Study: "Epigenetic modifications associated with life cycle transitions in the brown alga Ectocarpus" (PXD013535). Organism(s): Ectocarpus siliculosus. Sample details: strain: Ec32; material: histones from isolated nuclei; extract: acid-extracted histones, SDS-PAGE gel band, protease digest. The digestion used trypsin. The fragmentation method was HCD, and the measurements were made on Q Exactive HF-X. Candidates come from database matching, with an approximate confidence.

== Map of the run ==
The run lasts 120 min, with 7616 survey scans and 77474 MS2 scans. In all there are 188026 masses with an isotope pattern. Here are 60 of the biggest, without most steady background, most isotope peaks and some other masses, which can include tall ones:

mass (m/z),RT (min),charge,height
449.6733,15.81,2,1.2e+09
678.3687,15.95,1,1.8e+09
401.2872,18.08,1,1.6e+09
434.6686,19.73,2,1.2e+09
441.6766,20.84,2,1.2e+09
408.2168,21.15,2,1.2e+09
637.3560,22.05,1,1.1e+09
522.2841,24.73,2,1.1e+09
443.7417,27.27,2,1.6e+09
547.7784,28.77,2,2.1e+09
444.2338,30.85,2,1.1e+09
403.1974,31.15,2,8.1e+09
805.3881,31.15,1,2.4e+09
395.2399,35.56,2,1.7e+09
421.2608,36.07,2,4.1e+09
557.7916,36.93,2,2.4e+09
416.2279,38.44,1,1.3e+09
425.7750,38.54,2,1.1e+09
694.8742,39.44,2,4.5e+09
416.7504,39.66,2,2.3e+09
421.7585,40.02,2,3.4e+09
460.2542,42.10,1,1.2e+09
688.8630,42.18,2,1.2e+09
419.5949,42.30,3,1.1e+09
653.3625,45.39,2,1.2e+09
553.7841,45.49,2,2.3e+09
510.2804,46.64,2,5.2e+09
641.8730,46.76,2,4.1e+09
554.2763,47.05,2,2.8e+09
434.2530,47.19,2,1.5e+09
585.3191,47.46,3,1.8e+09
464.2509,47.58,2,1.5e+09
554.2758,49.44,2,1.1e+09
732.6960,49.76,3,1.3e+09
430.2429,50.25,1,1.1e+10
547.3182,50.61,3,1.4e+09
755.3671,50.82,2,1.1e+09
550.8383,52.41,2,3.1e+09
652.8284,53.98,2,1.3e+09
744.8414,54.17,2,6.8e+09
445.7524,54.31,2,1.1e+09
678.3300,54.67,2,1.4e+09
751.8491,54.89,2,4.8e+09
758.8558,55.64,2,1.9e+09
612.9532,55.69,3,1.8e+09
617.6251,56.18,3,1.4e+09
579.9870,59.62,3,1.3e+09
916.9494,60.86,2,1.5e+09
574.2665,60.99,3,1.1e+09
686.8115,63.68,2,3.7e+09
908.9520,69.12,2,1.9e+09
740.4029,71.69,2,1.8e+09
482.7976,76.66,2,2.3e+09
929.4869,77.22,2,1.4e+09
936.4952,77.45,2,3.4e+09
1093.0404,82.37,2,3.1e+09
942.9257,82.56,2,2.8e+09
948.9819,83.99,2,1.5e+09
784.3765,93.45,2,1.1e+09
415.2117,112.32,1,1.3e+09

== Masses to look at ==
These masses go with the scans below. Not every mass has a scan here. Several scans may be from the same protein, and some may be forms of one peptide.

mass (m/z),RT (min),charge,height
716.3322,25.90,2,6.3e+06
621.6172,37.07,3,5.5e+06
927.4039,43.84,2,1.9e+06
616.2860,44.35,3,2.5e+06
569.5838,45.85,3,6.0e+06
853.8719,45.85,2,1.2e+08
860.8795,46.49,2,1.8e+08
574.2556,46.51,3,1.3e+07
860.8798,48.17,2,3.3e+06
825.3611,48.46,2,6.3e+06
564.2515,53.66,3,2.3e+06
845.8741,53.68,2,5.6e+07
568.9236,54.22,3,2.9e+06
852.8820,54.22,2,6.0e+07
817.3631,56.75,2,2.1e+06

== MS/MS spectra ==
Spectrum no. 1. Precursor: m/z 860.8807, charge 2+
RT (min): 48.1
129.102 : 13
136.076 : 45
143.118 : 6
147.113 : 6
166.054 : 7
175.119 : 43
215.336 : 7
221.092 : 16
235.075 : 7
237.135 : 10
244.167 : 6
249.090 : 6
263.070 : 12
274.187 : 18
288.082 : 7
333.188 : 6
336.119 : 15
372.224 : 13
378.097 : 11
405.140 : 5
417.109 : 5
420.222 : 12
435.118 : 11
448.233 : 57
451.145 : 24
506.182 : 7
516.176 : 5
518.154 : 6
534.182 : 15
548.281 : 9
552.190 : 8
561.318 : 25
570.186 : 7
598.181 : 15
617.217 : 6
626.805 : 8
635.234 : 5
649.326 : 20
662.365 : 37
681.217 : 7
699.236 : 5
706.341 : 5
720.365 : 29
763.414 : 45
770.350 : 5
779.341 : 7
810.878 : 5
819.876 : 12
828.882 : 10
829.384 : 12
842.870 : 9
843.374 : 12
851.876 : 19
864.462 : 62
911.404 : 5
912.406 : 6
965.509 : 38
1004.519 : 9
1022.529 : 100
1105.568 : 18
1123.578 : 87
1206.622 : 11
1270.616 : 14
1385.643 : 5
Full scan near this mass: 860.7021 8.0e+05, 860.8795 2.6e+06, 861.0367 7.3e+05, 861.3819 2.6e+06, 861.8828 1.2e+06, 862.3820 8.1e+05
Proposed peptides:
* YGDDM(ox)TGTTTTLC(pam)VR | 90%
Assignments:
175.119	y1
274.187	y2
448.233	y3
561.318	y4
662.365	y5
763.414	y6
864.462	y7
965.509	y8
1022.529	y9
1123.578	y10
1270.616	y11
1385.643	y12
779.341	y14^2+
221.092	b2
336.119	b3
451.145	b4
598.181	b5
699.236	b6
1004.519	y9-H2O
1105.568	y10-H2O
1206.622	y11-CH4SO
626.805	y11-H2O^2+
770.350	y14-H2O^2+
534.182	b5-CH4SO
635.234	b6-CH4SO
681.217	b6-H2O
570.186	a5
828.882	p-CH4SO^2+
851.876	p-H2O^2+
235.075	int. DM(ox)-CO
249.090	int. M(ox)T
263.070	int. DM(ox)
288.082	int. GDD
378.097	int. DDM(ox)
435.118	int. GDDM(ox)
136.076	imm Y
829.384	p-CH4SO^2+ isotope

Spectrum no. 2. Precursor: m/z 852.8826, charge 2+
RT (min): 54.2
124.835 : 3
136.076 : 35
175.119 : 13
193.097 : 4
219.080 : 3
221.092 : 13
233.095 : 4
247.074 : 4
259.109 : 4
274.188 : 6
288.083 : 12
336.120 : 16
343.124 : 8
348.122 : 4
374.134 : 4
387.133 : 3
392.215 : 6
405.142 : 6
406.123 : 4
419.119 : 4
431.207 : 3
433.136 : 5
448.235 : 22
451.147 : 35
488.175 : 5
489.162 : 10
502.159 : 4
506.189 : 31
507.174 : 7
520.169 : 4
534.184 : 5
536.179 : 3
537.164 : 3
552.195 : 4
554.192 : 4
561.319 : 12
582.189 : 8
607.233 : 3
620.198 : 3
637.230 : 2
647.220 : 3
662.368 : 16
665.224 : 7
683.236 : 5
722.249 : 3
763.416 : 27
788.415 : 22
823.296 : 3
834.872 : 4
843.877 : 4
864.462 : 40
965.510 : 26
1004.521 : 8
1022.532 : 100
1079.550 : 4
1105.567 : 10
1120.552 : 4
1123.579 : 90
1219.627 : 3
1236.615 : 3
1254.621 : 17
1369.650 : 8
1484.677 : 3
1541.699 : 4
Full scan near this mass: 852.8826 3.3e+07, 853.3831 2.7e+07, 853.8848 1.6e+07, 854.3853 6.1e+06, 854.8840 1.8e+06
Relative to scan 1, the neutral mass is about 16.00 Da lighter. Recurring here: scan 1's y3, y4, y5, y6, y7, y8, y9 and y10. Shifted by that mass: scan 1's b5 to 582.189, b6 to 683.236, y11 to 1254.621, y12 to 1369.650.
Proposed peptides:
* YGDDMTGTTTTLC(pam)VR | 90%
Assignments:
175.119	y1
274.188	y2
448.235	y3
561.319	y4
662.368	y5
763.416	y6
864.462	y7
965.510	y8
1022.532	y9
1123.579	y10
1254.621	y11
1369.650	y12
1484.677	y13
1541.699	y14
221.092	b2
336.120	b3
451.147	b4
582.189	b5
683.236	b6
431.207	y3-NH3
1004.521	y9-H2O
1105.567	y10-H2O
1236.615	y11-H2O
433.136	b4-H2O
665.224	b6-H2O
722.249	b7-H2O
823.296	b8-H2O
193.097	a2
554.192	a5
843.877	p-H2O^2+
219.080	int. DM-CO
233.095	int. MT
247.074	int. DM
288.083	int. GDD
348.122	int. DMT
405.142	int. DMTG
136.076	imm Y

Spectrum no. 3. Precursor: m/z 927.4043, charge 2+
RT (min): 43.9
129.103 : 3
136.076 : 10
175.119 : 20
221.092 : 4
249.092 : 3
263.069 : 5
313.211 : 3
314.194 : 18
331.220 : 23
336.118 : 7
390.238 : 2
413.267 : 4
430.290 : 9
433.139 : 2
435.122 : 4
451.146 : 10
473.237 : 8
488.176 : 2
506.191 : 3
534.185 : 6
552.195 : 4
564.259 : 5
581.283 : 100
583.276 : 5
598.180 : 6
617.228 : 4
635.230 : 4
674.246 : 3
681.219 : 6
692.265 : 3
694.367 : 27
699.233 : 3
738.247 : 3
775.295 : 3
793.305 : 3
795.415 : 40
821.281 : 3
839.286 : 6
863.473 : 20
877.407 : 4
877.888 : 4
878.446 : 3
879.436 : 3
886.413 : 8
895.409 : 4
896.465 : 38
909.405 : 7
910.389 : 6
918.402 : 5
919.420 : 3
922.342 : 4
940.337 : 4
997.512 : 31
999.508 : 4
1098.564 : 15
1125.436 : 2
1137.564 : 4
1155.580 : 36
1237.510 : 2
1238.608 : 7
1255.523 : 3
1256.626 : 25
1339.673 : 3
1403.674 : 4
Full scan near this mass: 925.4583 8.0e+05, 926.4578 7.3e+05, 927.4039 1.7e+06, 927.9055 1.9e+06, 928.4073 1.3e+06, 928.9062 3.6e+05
Relative to scan 1, the neutral mass is about 133.05 Da heavier. Recurring here: scan 1's b2, b3, b4, b5, b6 and y1. Shifted by that mass: scan 1's y3 to 581.283 (y4 here), y4 to 694.367 (y5 here), y5 to 795.415 (y6 here), y6 to 896.465 (y7 here), y7 to 997.512 (y8 here).
Proposed peptides:
* YGDDM(ox)TGTTTTLC(triox)VRR | 90%
Assignments:
175.119	y1
331.220	y2
430.290	y3
581.283	y4
694.367	y5
795.415	y6
896.465	y7
997.512	y8
1098.564	y9
1155.580	y10
1256.626	y11
1403.674	y12
221.092	b2
336.118	b3
451.146	b4
598.180	b5
699.233	b6
313.211	y2-H2O
314.194	y2-NH3
564.259	y4-NH3
878.446	y7-H2O
879.436	y7-NH3
1137.564	y10-H2O
1238.608	y11-H2O
433.139	b4-H2O
534.185	b5-CH4SO
635.230	b6-CH4SO
681.219	b6-H2O
738.247	b7-H2O
793.305	b8-CH4SO
839.286	b8-H2O
940.337	b9-H2O
1255.523	b12-H2O
895.409	p-CH4SO^2+
918.402	p-H2O^2+
249.092	int. M(ox)T
263.069	int. DM(ox)
136.076	imm Y

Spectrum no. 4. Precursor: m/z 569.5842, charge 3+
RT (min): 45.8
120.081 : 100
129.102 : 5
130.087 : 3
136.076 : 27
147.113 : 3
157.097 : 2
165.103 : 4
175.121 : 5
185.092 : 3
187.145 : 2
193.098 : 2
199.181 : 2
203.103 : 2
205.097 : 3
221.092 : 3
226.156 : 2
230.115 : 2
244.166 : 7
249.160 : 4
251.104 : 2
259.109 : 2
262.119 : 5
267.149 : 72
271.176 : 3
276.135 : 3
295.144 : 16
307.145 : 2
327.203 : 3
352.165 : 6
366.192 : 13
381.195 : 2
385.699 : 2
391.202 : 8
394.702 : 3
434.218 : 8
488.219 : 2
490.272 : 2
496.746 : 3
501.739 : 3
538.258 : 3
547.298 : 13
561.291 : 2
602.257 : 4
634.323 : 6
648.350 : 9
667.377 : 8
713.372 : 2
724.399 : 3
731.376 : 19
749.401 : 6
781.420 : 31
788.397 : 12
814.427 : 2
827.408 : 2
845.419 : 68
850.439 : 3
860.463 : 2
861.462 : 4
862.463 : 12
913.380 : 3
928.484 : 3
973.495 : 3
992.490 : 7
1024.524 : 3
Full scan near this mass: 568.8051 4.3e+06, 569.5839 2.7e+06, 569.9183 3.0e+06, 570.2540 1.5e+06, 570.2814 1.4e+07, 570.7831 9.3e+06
Against scan 1, this peptide measures about 14.02 Da lighter. Shared peaks include that scan's b2 and y1. Moved by the same mass: scan 1's y3 to 434.218, y4 to 547.298, y5 to 648.350, y6 to 749.401, y7 to 850.439.
Proposed peptides:
* YGDDM(ox)TGTTTTLC(cam)VR | 99%
Assignments:
175.121	y1
434.218	y3
547.298	y4
648.350	y5
749.401	y6
850.439	y7
221.092	b2
731.376	y6-H2O
366.192	y6-H2O^2+
193.098	a2
136.076	imm Y

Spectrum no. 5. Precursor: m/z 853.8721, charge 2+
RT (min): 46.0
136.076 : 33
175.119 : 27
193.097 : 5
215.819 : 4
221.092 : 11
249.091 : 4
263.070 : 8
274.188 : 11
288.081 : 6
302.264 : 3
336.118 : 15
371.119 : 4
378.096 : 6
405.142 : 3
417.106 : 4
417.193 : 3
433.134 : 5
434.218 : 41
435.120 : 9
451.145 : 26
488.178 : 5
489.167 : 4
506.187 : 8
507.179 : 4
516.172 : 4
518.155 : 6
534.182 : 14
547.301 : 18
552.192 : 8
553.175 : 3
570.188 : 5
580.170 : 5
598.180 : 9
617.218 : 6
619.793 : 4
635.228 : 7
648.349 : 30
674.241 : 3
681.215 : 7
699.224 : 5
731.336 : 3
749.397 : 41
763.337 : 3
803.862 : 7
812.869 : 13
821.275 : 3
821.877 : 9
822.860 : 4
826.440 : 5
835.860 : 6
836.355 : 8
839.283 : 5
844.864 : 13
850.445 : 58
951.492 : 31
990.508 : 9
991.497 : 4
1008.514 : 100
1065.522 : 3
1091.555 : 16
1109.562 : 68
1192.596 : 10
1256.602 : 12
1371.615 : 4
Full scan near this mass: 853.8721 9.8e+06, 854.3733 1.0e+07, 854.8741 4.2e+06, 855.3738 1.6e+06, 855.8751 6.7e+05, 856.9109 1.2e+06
Same neutral mass as scan 4, in a different charge state and at about the same time. Recurring here: scan 4's b2, y1, y3, y4, y5, y6 and y7.
Proposed peptides:
* YGDDM(ox)TGTTTTLC(cam)VR | 99%
Assignments:
175.119	y1
274.188	y2
434.218	y3
547.301	y4
648.349	y5
749.397	y6
850.445	y7
951.492	y8
1008.514	y9
1109.562	y10
1256.602	y11
1371.615	y12
221.092	b2
336.118	b3
451.145	b4
598.180	b5
699.224	b6
417.193	y3-NH3
990.508	y9-H2O
1091.555	y10-H2O
1192.596	y11-CH4SO
619.793	y11-H2O^2+
763.337	y14-H2O^2+
433.134	b4-H2O
534.182	b5-CH4SO
580.170	b5-H2O
635.228	b6-CH4SO
681.215	b6-H2O
839.283	b8-H2O
193.097	a2
570.188	a5
821.877	p-CH4SO^2+
844.864	p-H2O^2+
249.091	int. M(ox)T
263.070	int. DM(ox)
288.081	int. GDD
378.096	int. DDM(ox)
435.120	int. GDDM(ox)
136.076	imm Y

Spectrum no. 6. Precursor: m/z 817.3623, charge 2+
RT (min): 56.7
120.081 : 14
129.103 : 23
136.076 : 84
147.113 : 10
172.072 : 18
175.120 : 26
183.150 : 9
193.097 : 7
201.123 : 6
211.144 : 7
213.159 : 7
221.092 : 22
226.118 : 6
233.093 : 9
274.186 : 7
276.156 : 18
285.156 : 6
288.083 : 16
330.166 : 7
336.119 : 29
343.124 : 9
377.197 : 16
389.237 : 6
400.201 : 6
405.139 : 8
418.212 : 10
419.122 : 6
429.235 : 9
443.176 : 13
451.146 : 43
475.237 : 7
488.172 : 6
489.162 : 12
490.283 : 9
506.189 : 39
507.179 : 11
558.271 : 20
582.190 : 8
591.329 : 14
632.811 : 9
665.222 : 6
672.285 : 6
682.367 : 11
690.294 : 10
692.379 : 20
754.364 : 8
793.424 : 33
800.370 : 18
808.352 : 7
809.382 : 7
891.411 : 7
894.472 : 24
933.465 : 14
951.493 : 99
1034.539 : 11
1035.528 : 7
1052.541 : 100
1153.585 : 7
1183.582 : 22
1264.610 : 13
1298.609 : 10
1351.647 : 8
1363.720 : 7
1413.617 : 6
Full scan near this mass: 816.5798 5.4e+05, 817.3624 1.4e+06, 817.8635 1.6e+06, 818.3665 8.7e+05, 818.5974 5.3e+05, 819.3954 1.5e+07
Relative to scan 2, this peptide measures about 71.04 Da lighter. Recurring here: that scan's b2, b3, b4, b5, y1 and y2. Shifted by that mass: that scan's y3 to 377.197, y4 to 490.283, y5 to 591.329, y6 to 692.379, y7 to 793.424.
Proposed peptides:
* YGDDMTGTTTTLCVR | 99%
Assignments:
175.120	y1
274.186	y2
377.197	y3
490.283	y4
591.329	y5
692.379	y6
793.424	y7
894.472	y8
951.493	y9
1052.541	y10
1183.582	y11
1298.609	y12
221.092	b2
336.119	b3
451.146	b4
582.190	b5
1034.539	y10-H2O
665.222	b6-H2O
193.097	a2
808.352	p-H2O^2+
288.083	int. GDD
419.122	int. GDDM
136.076	imm Y

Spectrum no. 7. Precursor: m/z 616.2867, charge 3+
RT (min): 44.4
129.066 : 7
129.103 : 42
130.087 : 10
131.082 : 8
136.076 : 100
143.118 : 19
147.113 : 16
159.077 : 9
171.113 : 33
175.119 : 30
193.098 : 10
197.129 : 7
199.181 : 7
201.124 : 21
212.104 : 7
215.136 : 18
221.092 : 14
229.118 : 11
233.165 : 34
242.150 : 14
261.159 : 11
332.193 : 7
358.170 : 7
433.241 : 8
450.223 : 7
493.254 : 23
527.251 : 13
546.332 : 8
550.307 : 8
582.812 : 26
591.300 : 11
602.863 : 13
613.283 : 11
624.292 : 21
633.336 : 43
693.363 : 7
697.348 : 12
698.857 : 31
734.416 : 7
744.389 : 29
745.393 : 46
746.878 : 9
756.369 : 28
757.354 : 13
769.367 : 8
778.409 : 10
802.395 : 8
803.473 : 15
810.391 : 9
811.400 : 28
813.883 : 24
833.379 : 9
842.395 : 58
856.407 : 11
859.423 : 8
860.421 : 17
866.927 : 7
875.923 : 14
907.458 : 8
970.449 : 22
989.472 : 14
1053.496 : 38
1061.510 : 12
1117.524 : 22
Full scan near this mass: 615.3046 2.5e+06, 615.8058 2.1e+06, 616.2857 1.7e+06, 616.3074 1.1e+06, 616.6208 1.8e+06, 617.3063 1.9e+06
Compared with scan 1, this peptide measures about 126.09 Da heavier. The peaks in common include that scan's b2 and y1. Moved by the same mass, divided by the ion's charge: that scan's y14^2+ to 842.395 (y15^2+ here).
Proposed peptides:
* YGDDMTGTTTTLC(cam)VRR | 90%
Assignments:
175.119	y1
582.812	y10^2+
633.336	y11^2+
698.857	y12^2+
756.369	y13^2+
813.883	y14^2+
842.395	y15^2+
221.092	b2
193.098	a2
136.076	imm Y
Likely co-fragmented peptide: LFNSGVYSTDK (2+), giving y1 147.113, b2 261.159, y4 450.223, y5 613.283, y8 856.407, y9 970.449, y10 1117.524

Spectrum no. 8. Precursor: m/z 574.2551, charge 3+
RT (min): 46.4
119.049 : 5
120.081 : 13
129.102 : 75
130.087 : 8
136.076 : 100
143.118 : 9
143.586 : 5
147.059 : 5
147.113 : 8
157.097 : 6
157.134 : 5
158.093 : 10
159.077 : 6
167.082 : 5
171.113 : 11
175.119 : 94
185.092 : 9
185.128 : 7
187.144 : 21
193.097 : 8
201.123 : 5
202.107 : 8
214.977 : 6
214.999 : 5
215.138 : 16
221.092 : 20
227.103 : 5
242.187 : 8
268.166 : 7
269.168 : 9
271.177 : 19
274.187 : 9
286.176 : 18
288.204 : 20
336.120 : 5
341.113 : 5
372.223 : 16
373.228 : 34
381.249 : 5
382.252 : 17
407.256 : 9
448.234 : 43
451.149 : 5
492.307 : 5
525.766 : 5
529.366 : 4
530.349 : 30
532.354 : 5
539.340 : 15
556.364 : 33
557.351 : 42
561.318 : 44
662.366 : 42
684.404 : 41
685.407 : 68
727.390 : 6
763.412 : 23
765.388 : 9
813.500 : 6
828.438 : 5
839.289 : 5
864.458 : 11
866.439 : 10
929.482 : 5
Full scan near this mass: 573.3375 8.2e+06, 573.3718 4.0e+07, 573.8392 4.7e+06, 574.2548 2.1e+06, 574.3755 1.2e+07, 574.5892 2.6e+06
The same neutral mass as scan 1, at another charge, but 2 min earlier. The peaks in common include that scan's b4, y1, y2, y3, y4, y5, y6 and y7.
Proposed peptides:
* YGDDM(ox)TGTTTTLC(pam)VR | 90%
Assignments:
175.119	y1
274.187	y2
448.234	y3
561.318	y4
662.366	y5
763.412	y6
864.458	y7
221.092	b2
336.120	b3
451.149	b4
158.093	y1-NH3
839.289	b8-H2O
193.097	a2
136.076	imm Y

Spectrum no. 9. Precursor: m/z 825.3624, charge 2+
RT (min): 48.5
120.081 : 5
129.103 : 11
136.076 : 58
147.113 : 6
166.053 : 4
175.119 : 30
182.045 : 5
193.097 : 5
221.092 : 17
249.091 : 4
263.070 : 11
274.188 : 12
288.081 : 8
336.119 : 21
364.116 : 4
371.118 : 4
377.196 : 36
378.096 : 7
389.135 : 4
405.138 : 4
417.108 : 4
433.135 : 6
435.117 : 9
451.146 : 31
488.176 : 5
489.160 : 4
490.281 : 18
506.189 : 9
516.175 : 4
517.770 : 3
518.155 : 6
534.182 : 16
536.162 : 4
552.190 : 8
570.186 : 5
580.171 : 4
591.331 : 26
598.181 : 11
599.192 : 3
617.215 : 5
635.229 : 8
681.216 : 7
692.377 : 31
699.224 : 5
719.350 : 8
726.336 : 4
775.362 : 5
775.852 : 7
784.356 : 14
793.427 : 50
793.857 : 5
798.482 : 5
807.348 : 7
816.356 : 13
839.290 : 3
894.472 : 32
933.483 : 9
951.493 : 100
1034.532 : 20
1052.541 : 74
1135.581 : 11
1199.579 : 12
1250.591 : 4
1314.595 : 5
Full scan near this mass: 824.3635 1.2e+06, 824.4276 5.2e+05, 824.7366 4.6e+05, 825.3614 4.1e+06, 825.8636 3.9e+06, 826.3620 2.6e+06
Relative to scan 5, this peptide measures about 57.02 Da lighter. The peaks in common include scan 5's b2, b3, b4, b5, b6, y1 and y2. Moved by the same mass: that scan's y3 to 377.196, y4 to 490.281, y5 to 591.331, y6 to 692.377, y7 to 793.427.
Proposed peptides:
* YGDDM(ox)TGTTTTLCVR | 99%
Assignments:
175.119	y1
274.188	y2
377.196	y3
490.281	y4
591.331	y5
692.377	y6
793.427	y7
894.472	y8
951.493	y9
1052.541	y10
1199.579	y11
1314.595	y12
221.092	b2
336.119	b3
451.146	b4
598.181	b5
699.224	b6
933.483	y9-H2O
1034.532	y10-H2O
517.770	y10-H2O^2+
1135.581	y11-CH4SO
433.135	b4-H2O
534.182	b5-CH4SO
580.171	b5-H2O
635.229	b6-CH4SO
681.216	b6-H2O
839.290	b8-H2O
193.097	a2
570.186	a5
816.356	p-H2O^2+
249.091	int. M(ox)T
263.070	int. DM(ox)
288.081	int. GDD
364.116	int. DM(ox)T
378.096	int. DDM(ox)
435.117	int. GDDM(ox)
136.076	imm Y

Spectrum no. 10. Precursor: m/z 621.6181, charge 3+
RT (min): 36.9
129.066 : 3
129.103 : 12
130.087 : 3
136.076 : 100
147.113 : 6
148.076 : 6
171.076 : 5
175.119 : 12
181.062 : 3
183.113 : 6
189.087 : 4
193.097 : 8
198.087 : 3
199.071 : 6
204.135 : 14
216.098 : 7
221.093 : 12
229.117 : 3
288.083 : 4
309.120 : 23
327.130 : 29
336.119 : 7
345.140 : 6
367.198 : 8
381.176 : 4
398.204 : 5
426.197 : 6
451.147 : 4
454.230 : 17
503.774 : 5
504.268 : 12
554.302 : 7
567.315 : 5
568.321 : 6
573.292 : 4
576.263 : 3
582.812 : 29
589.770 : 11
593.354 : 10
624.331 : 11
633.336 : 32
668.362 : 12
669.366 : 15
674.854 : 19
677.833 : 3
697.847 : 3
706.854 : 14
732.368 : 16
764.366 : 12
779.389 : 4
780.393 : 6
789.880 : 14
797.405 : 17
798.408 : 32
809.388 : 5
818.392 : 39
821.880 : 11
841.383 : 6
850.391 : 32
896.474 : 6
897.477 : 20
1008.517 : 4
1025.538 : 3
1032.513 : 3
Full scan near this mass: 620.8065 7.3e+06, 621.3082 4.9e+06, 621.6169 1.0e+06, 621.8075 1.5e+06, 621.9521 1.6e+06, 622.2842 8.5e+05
Compared with scan 3, the neutral mass is about 9.04 Da heavier. The peaks in common include that scan's b2, b3, b4 and y1.
Proposed peptides:
* YGDDM(ox)TGTTTTLC(cam)VRR | 99%
Assignments:
175.119	y1
503.774	y8^2+
554.302	y9^2+
582.812	y10^2+
633.336	y11^2+
706.854	y12^2+
764.366	y13^2+
821.880	y14^2+
850.391	y15^2+
221.093	b2
336.119	b3
451.147	b4
573.292	y4-NH3
624.331	y11-H2O^2+
674.854	y12-CH4SO^2+
697.847	y12-H2O^2+
732.368	y13-CH4SO^2+
789.880	y14-CH4SO^2+
818.392	y15-CH4SO^2+
841.383	y15-H2O^2+
193.097	a2
288.083	int. GDD
136.076	imm Y

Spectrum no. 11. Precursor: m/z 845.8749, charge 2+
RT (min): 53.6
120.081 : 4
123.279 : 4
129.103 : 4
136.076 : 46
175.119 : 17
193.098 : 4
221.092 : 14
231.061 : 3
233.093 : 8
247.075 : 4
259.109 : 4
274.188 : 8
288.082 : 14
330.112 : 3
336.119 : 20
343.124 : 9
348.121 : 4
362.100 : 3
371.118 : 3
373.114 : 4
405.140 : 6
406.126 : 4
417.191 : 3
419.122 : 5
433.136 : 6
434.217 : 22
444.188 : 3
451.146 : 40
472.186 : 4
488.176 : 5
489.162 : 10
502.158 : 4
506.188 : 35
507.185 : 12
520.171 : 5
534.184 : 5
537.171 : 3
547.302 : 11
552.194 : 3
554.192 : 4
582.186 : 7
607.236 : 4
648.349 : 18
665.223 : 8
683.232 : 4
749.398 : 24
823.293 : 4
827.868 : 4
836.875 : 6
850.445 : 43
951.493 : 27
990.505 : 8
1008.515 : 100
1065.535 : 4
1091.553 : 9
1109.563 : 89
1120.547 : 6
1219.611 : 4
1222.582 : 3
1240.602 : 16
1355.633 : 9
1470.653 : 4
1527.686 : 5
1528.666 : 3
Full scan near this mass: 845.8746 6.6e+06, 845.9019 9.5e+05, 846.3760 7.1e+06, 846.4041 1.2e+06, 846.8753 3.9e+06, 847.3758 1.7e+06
Against scan 6, this peptide measures about 57.03 Da heavier. Recurring here: that scan's b2, b3, b4, b5, y1 and y2. Moved by the same mass: scan 6's y3 to 434.217, y4 to 547.302, y5 to 648.349, y6 to 749.398, y7 to 850.445.
Proposed peptides:
* YGDDMTGTTTTLC(cam)VR | 99%
Assignments:
175.119	y1
274.188	y2
434.217	y3
547.302	y4
648.349	y5
749.398	y6
850.445	y7
951.493	y8
1008.515	y9
1109.563	y10
1240.602	y11
1355.633	y12
1470.653	y13
1527.686	y14
221.092	b2
336.119	b3
451.146	b4
582.186	b5
683.232	b6
417.191	y3-NH3
990.505	y9-H2O
1091.553	y10-H2O
1222.582	y11-H2O
433.136	b4-H2O
665.223	b6-H2O
823.293	b8-H2O
193.098	a2
554.192	a5
836.875	p-H2O^2+
231.061	int. DD
233.093	int. MT
247.075	int. DM
288.082	int. GDD
330.112	int. DMT-H2O
348.121	int. DMT
362.100	int. DDM
419.122	int. GDDM
136.076	imm Y

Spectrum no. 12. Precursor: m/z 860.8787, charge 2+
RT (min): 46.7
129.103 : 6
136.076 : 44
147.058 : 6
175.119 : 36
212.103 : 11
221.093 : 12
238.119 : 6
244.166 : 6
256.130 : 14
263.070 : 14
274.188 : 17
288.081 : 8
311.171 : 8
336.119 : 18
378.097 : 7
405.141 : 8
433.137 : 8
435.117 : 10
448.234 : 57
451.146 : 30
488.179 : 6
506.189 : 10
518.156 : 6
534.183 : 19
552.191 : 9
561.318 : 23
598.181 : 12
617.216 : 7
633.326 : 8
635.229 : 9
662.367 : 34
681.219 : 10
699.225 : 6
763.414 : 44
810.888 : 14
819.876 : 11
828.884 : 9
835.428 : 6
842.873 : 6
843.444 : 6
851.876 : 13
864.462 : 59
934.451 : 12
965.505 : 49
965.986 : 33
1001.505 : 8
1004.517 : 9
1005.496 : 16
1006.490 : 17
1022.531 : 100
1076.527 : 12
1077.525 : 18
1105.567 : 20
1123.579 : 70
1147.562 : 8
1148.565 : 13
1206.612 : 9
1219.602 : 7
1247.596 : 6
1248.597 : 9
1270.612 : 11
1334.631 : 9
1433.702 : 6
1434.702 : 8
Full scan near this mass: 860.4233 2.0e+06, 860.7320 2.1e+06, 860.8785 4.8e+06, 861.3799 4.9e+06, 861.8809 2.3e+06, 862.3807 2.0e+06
Same neutral mass as scan 8, in a different charge state and at about the same time. Recurring here: that scan's b4, y1, y2, y3, y4, y5, y6 and y7.
Proposed peptides:
* YGDDM(ox)TGTTTTLC(pam)VR | 90%
Assignments:
175.119	y1
274.188	y2
448.234	y3
561.318	y4
662.367	y5
763.414	y6
864.462	y7
965.505	y8
1022.531	y9
1123.579	y10
1270.612	y11
221.093	b2
336.119	b3
451.146	b4
598.181	b5
699.225	b6
1004.517	y9-H2O
1005.496	y9-NH3
1105.567	y10-H2O
1206.612	y11-CH4SO
433.137	b4-H2O
534.183	b5-CH4SO
635.229	b6-CH4SO
681.219	b6-H2O
828.884	p-CH4SO^2+
851.876	p-H2O^2+
263.070	int. DM(ox)
288.081	int. GDD
378.097	int. DDM(ox)
435.117	int. GDDM(ox)
136.076	imm Y

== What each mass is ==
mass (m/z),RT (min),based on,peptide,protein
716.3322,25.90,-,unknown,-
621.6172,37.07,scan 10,YGDDM(ox)TGTTTTLC(cam)VRR,ferredoxin--NADP(+) reductase (D8LCX8)
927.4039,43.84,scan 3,YGDDM(ox)TGTTTTLC(triox)VRR,ferredoxin--NADP(+) reductase (D8LCX8)
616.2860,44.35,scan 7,YGDDMTGTTTTLC(cam)VRR,ferredoxin--NADP(+) reductase (D8LCX8)
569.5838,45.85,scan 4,YGDDM(ox)TGTTTTLC(cam)VR,ferredoxin--NADP(+) reductase (D8LCX8)
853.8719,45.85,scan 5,YGDDM(ox)TGTTTTLC(cam)VR,ferredoxin--NADP(+) reductase (D8LCX8)
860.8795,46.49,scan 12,YGDDM(ox)TGTTTTLC(pam)VR,ferredoxin--NADP(+) reductase (D8LCX8)
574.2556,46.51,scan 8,YGDDM(ox)TGTTTTLC(pam)VR,ferredoxin--NADP(+) reductase (D8LCX8)
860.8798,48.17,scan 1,YGDDM(ox)TGTTTTLC(pam)VR,ferredoxin--NADP(+) reductase (D8LCX8)
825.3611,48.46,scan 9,YGDDM(ox)TGTTTTLCVR,ferredoxin--NADP(+) reductase (D8LCX8)
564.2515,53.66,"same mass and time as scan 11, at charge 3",YGDDMTGTTTTLC(cam)VR,ferredoxin--NADP(+) reductase (D8LCX8)
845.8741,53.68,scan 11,YGDDMTGTTTTLC(cam)VR,ferredoxin--NADP(+) reductase (D8LCX8)
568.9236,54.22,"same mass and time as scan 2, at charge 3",YGDDMTGTTTTLC(pam)VR,ferredoxin--NADP(+) reductase (D8LCX8)
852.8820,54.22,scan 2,YGDDMTGTTTTLC(pam)VR,ferredoxin--NADP(+) reductase (D8LCX8)
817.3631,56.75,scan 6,YGDDMTGTTTTLCVR,ferredoxin--NADP(+) reductase (D8LCX8)

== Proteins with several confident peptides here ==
- Scans 1, 2, 3, 4, 5, 6, 7, 8, 9, 10, 11 and 12: 2 peptides of ferredoxin--NADP(+) reductase (Esi_0112_0005, D8LCX8). These scans cover residues 168-183 of its 414 residues.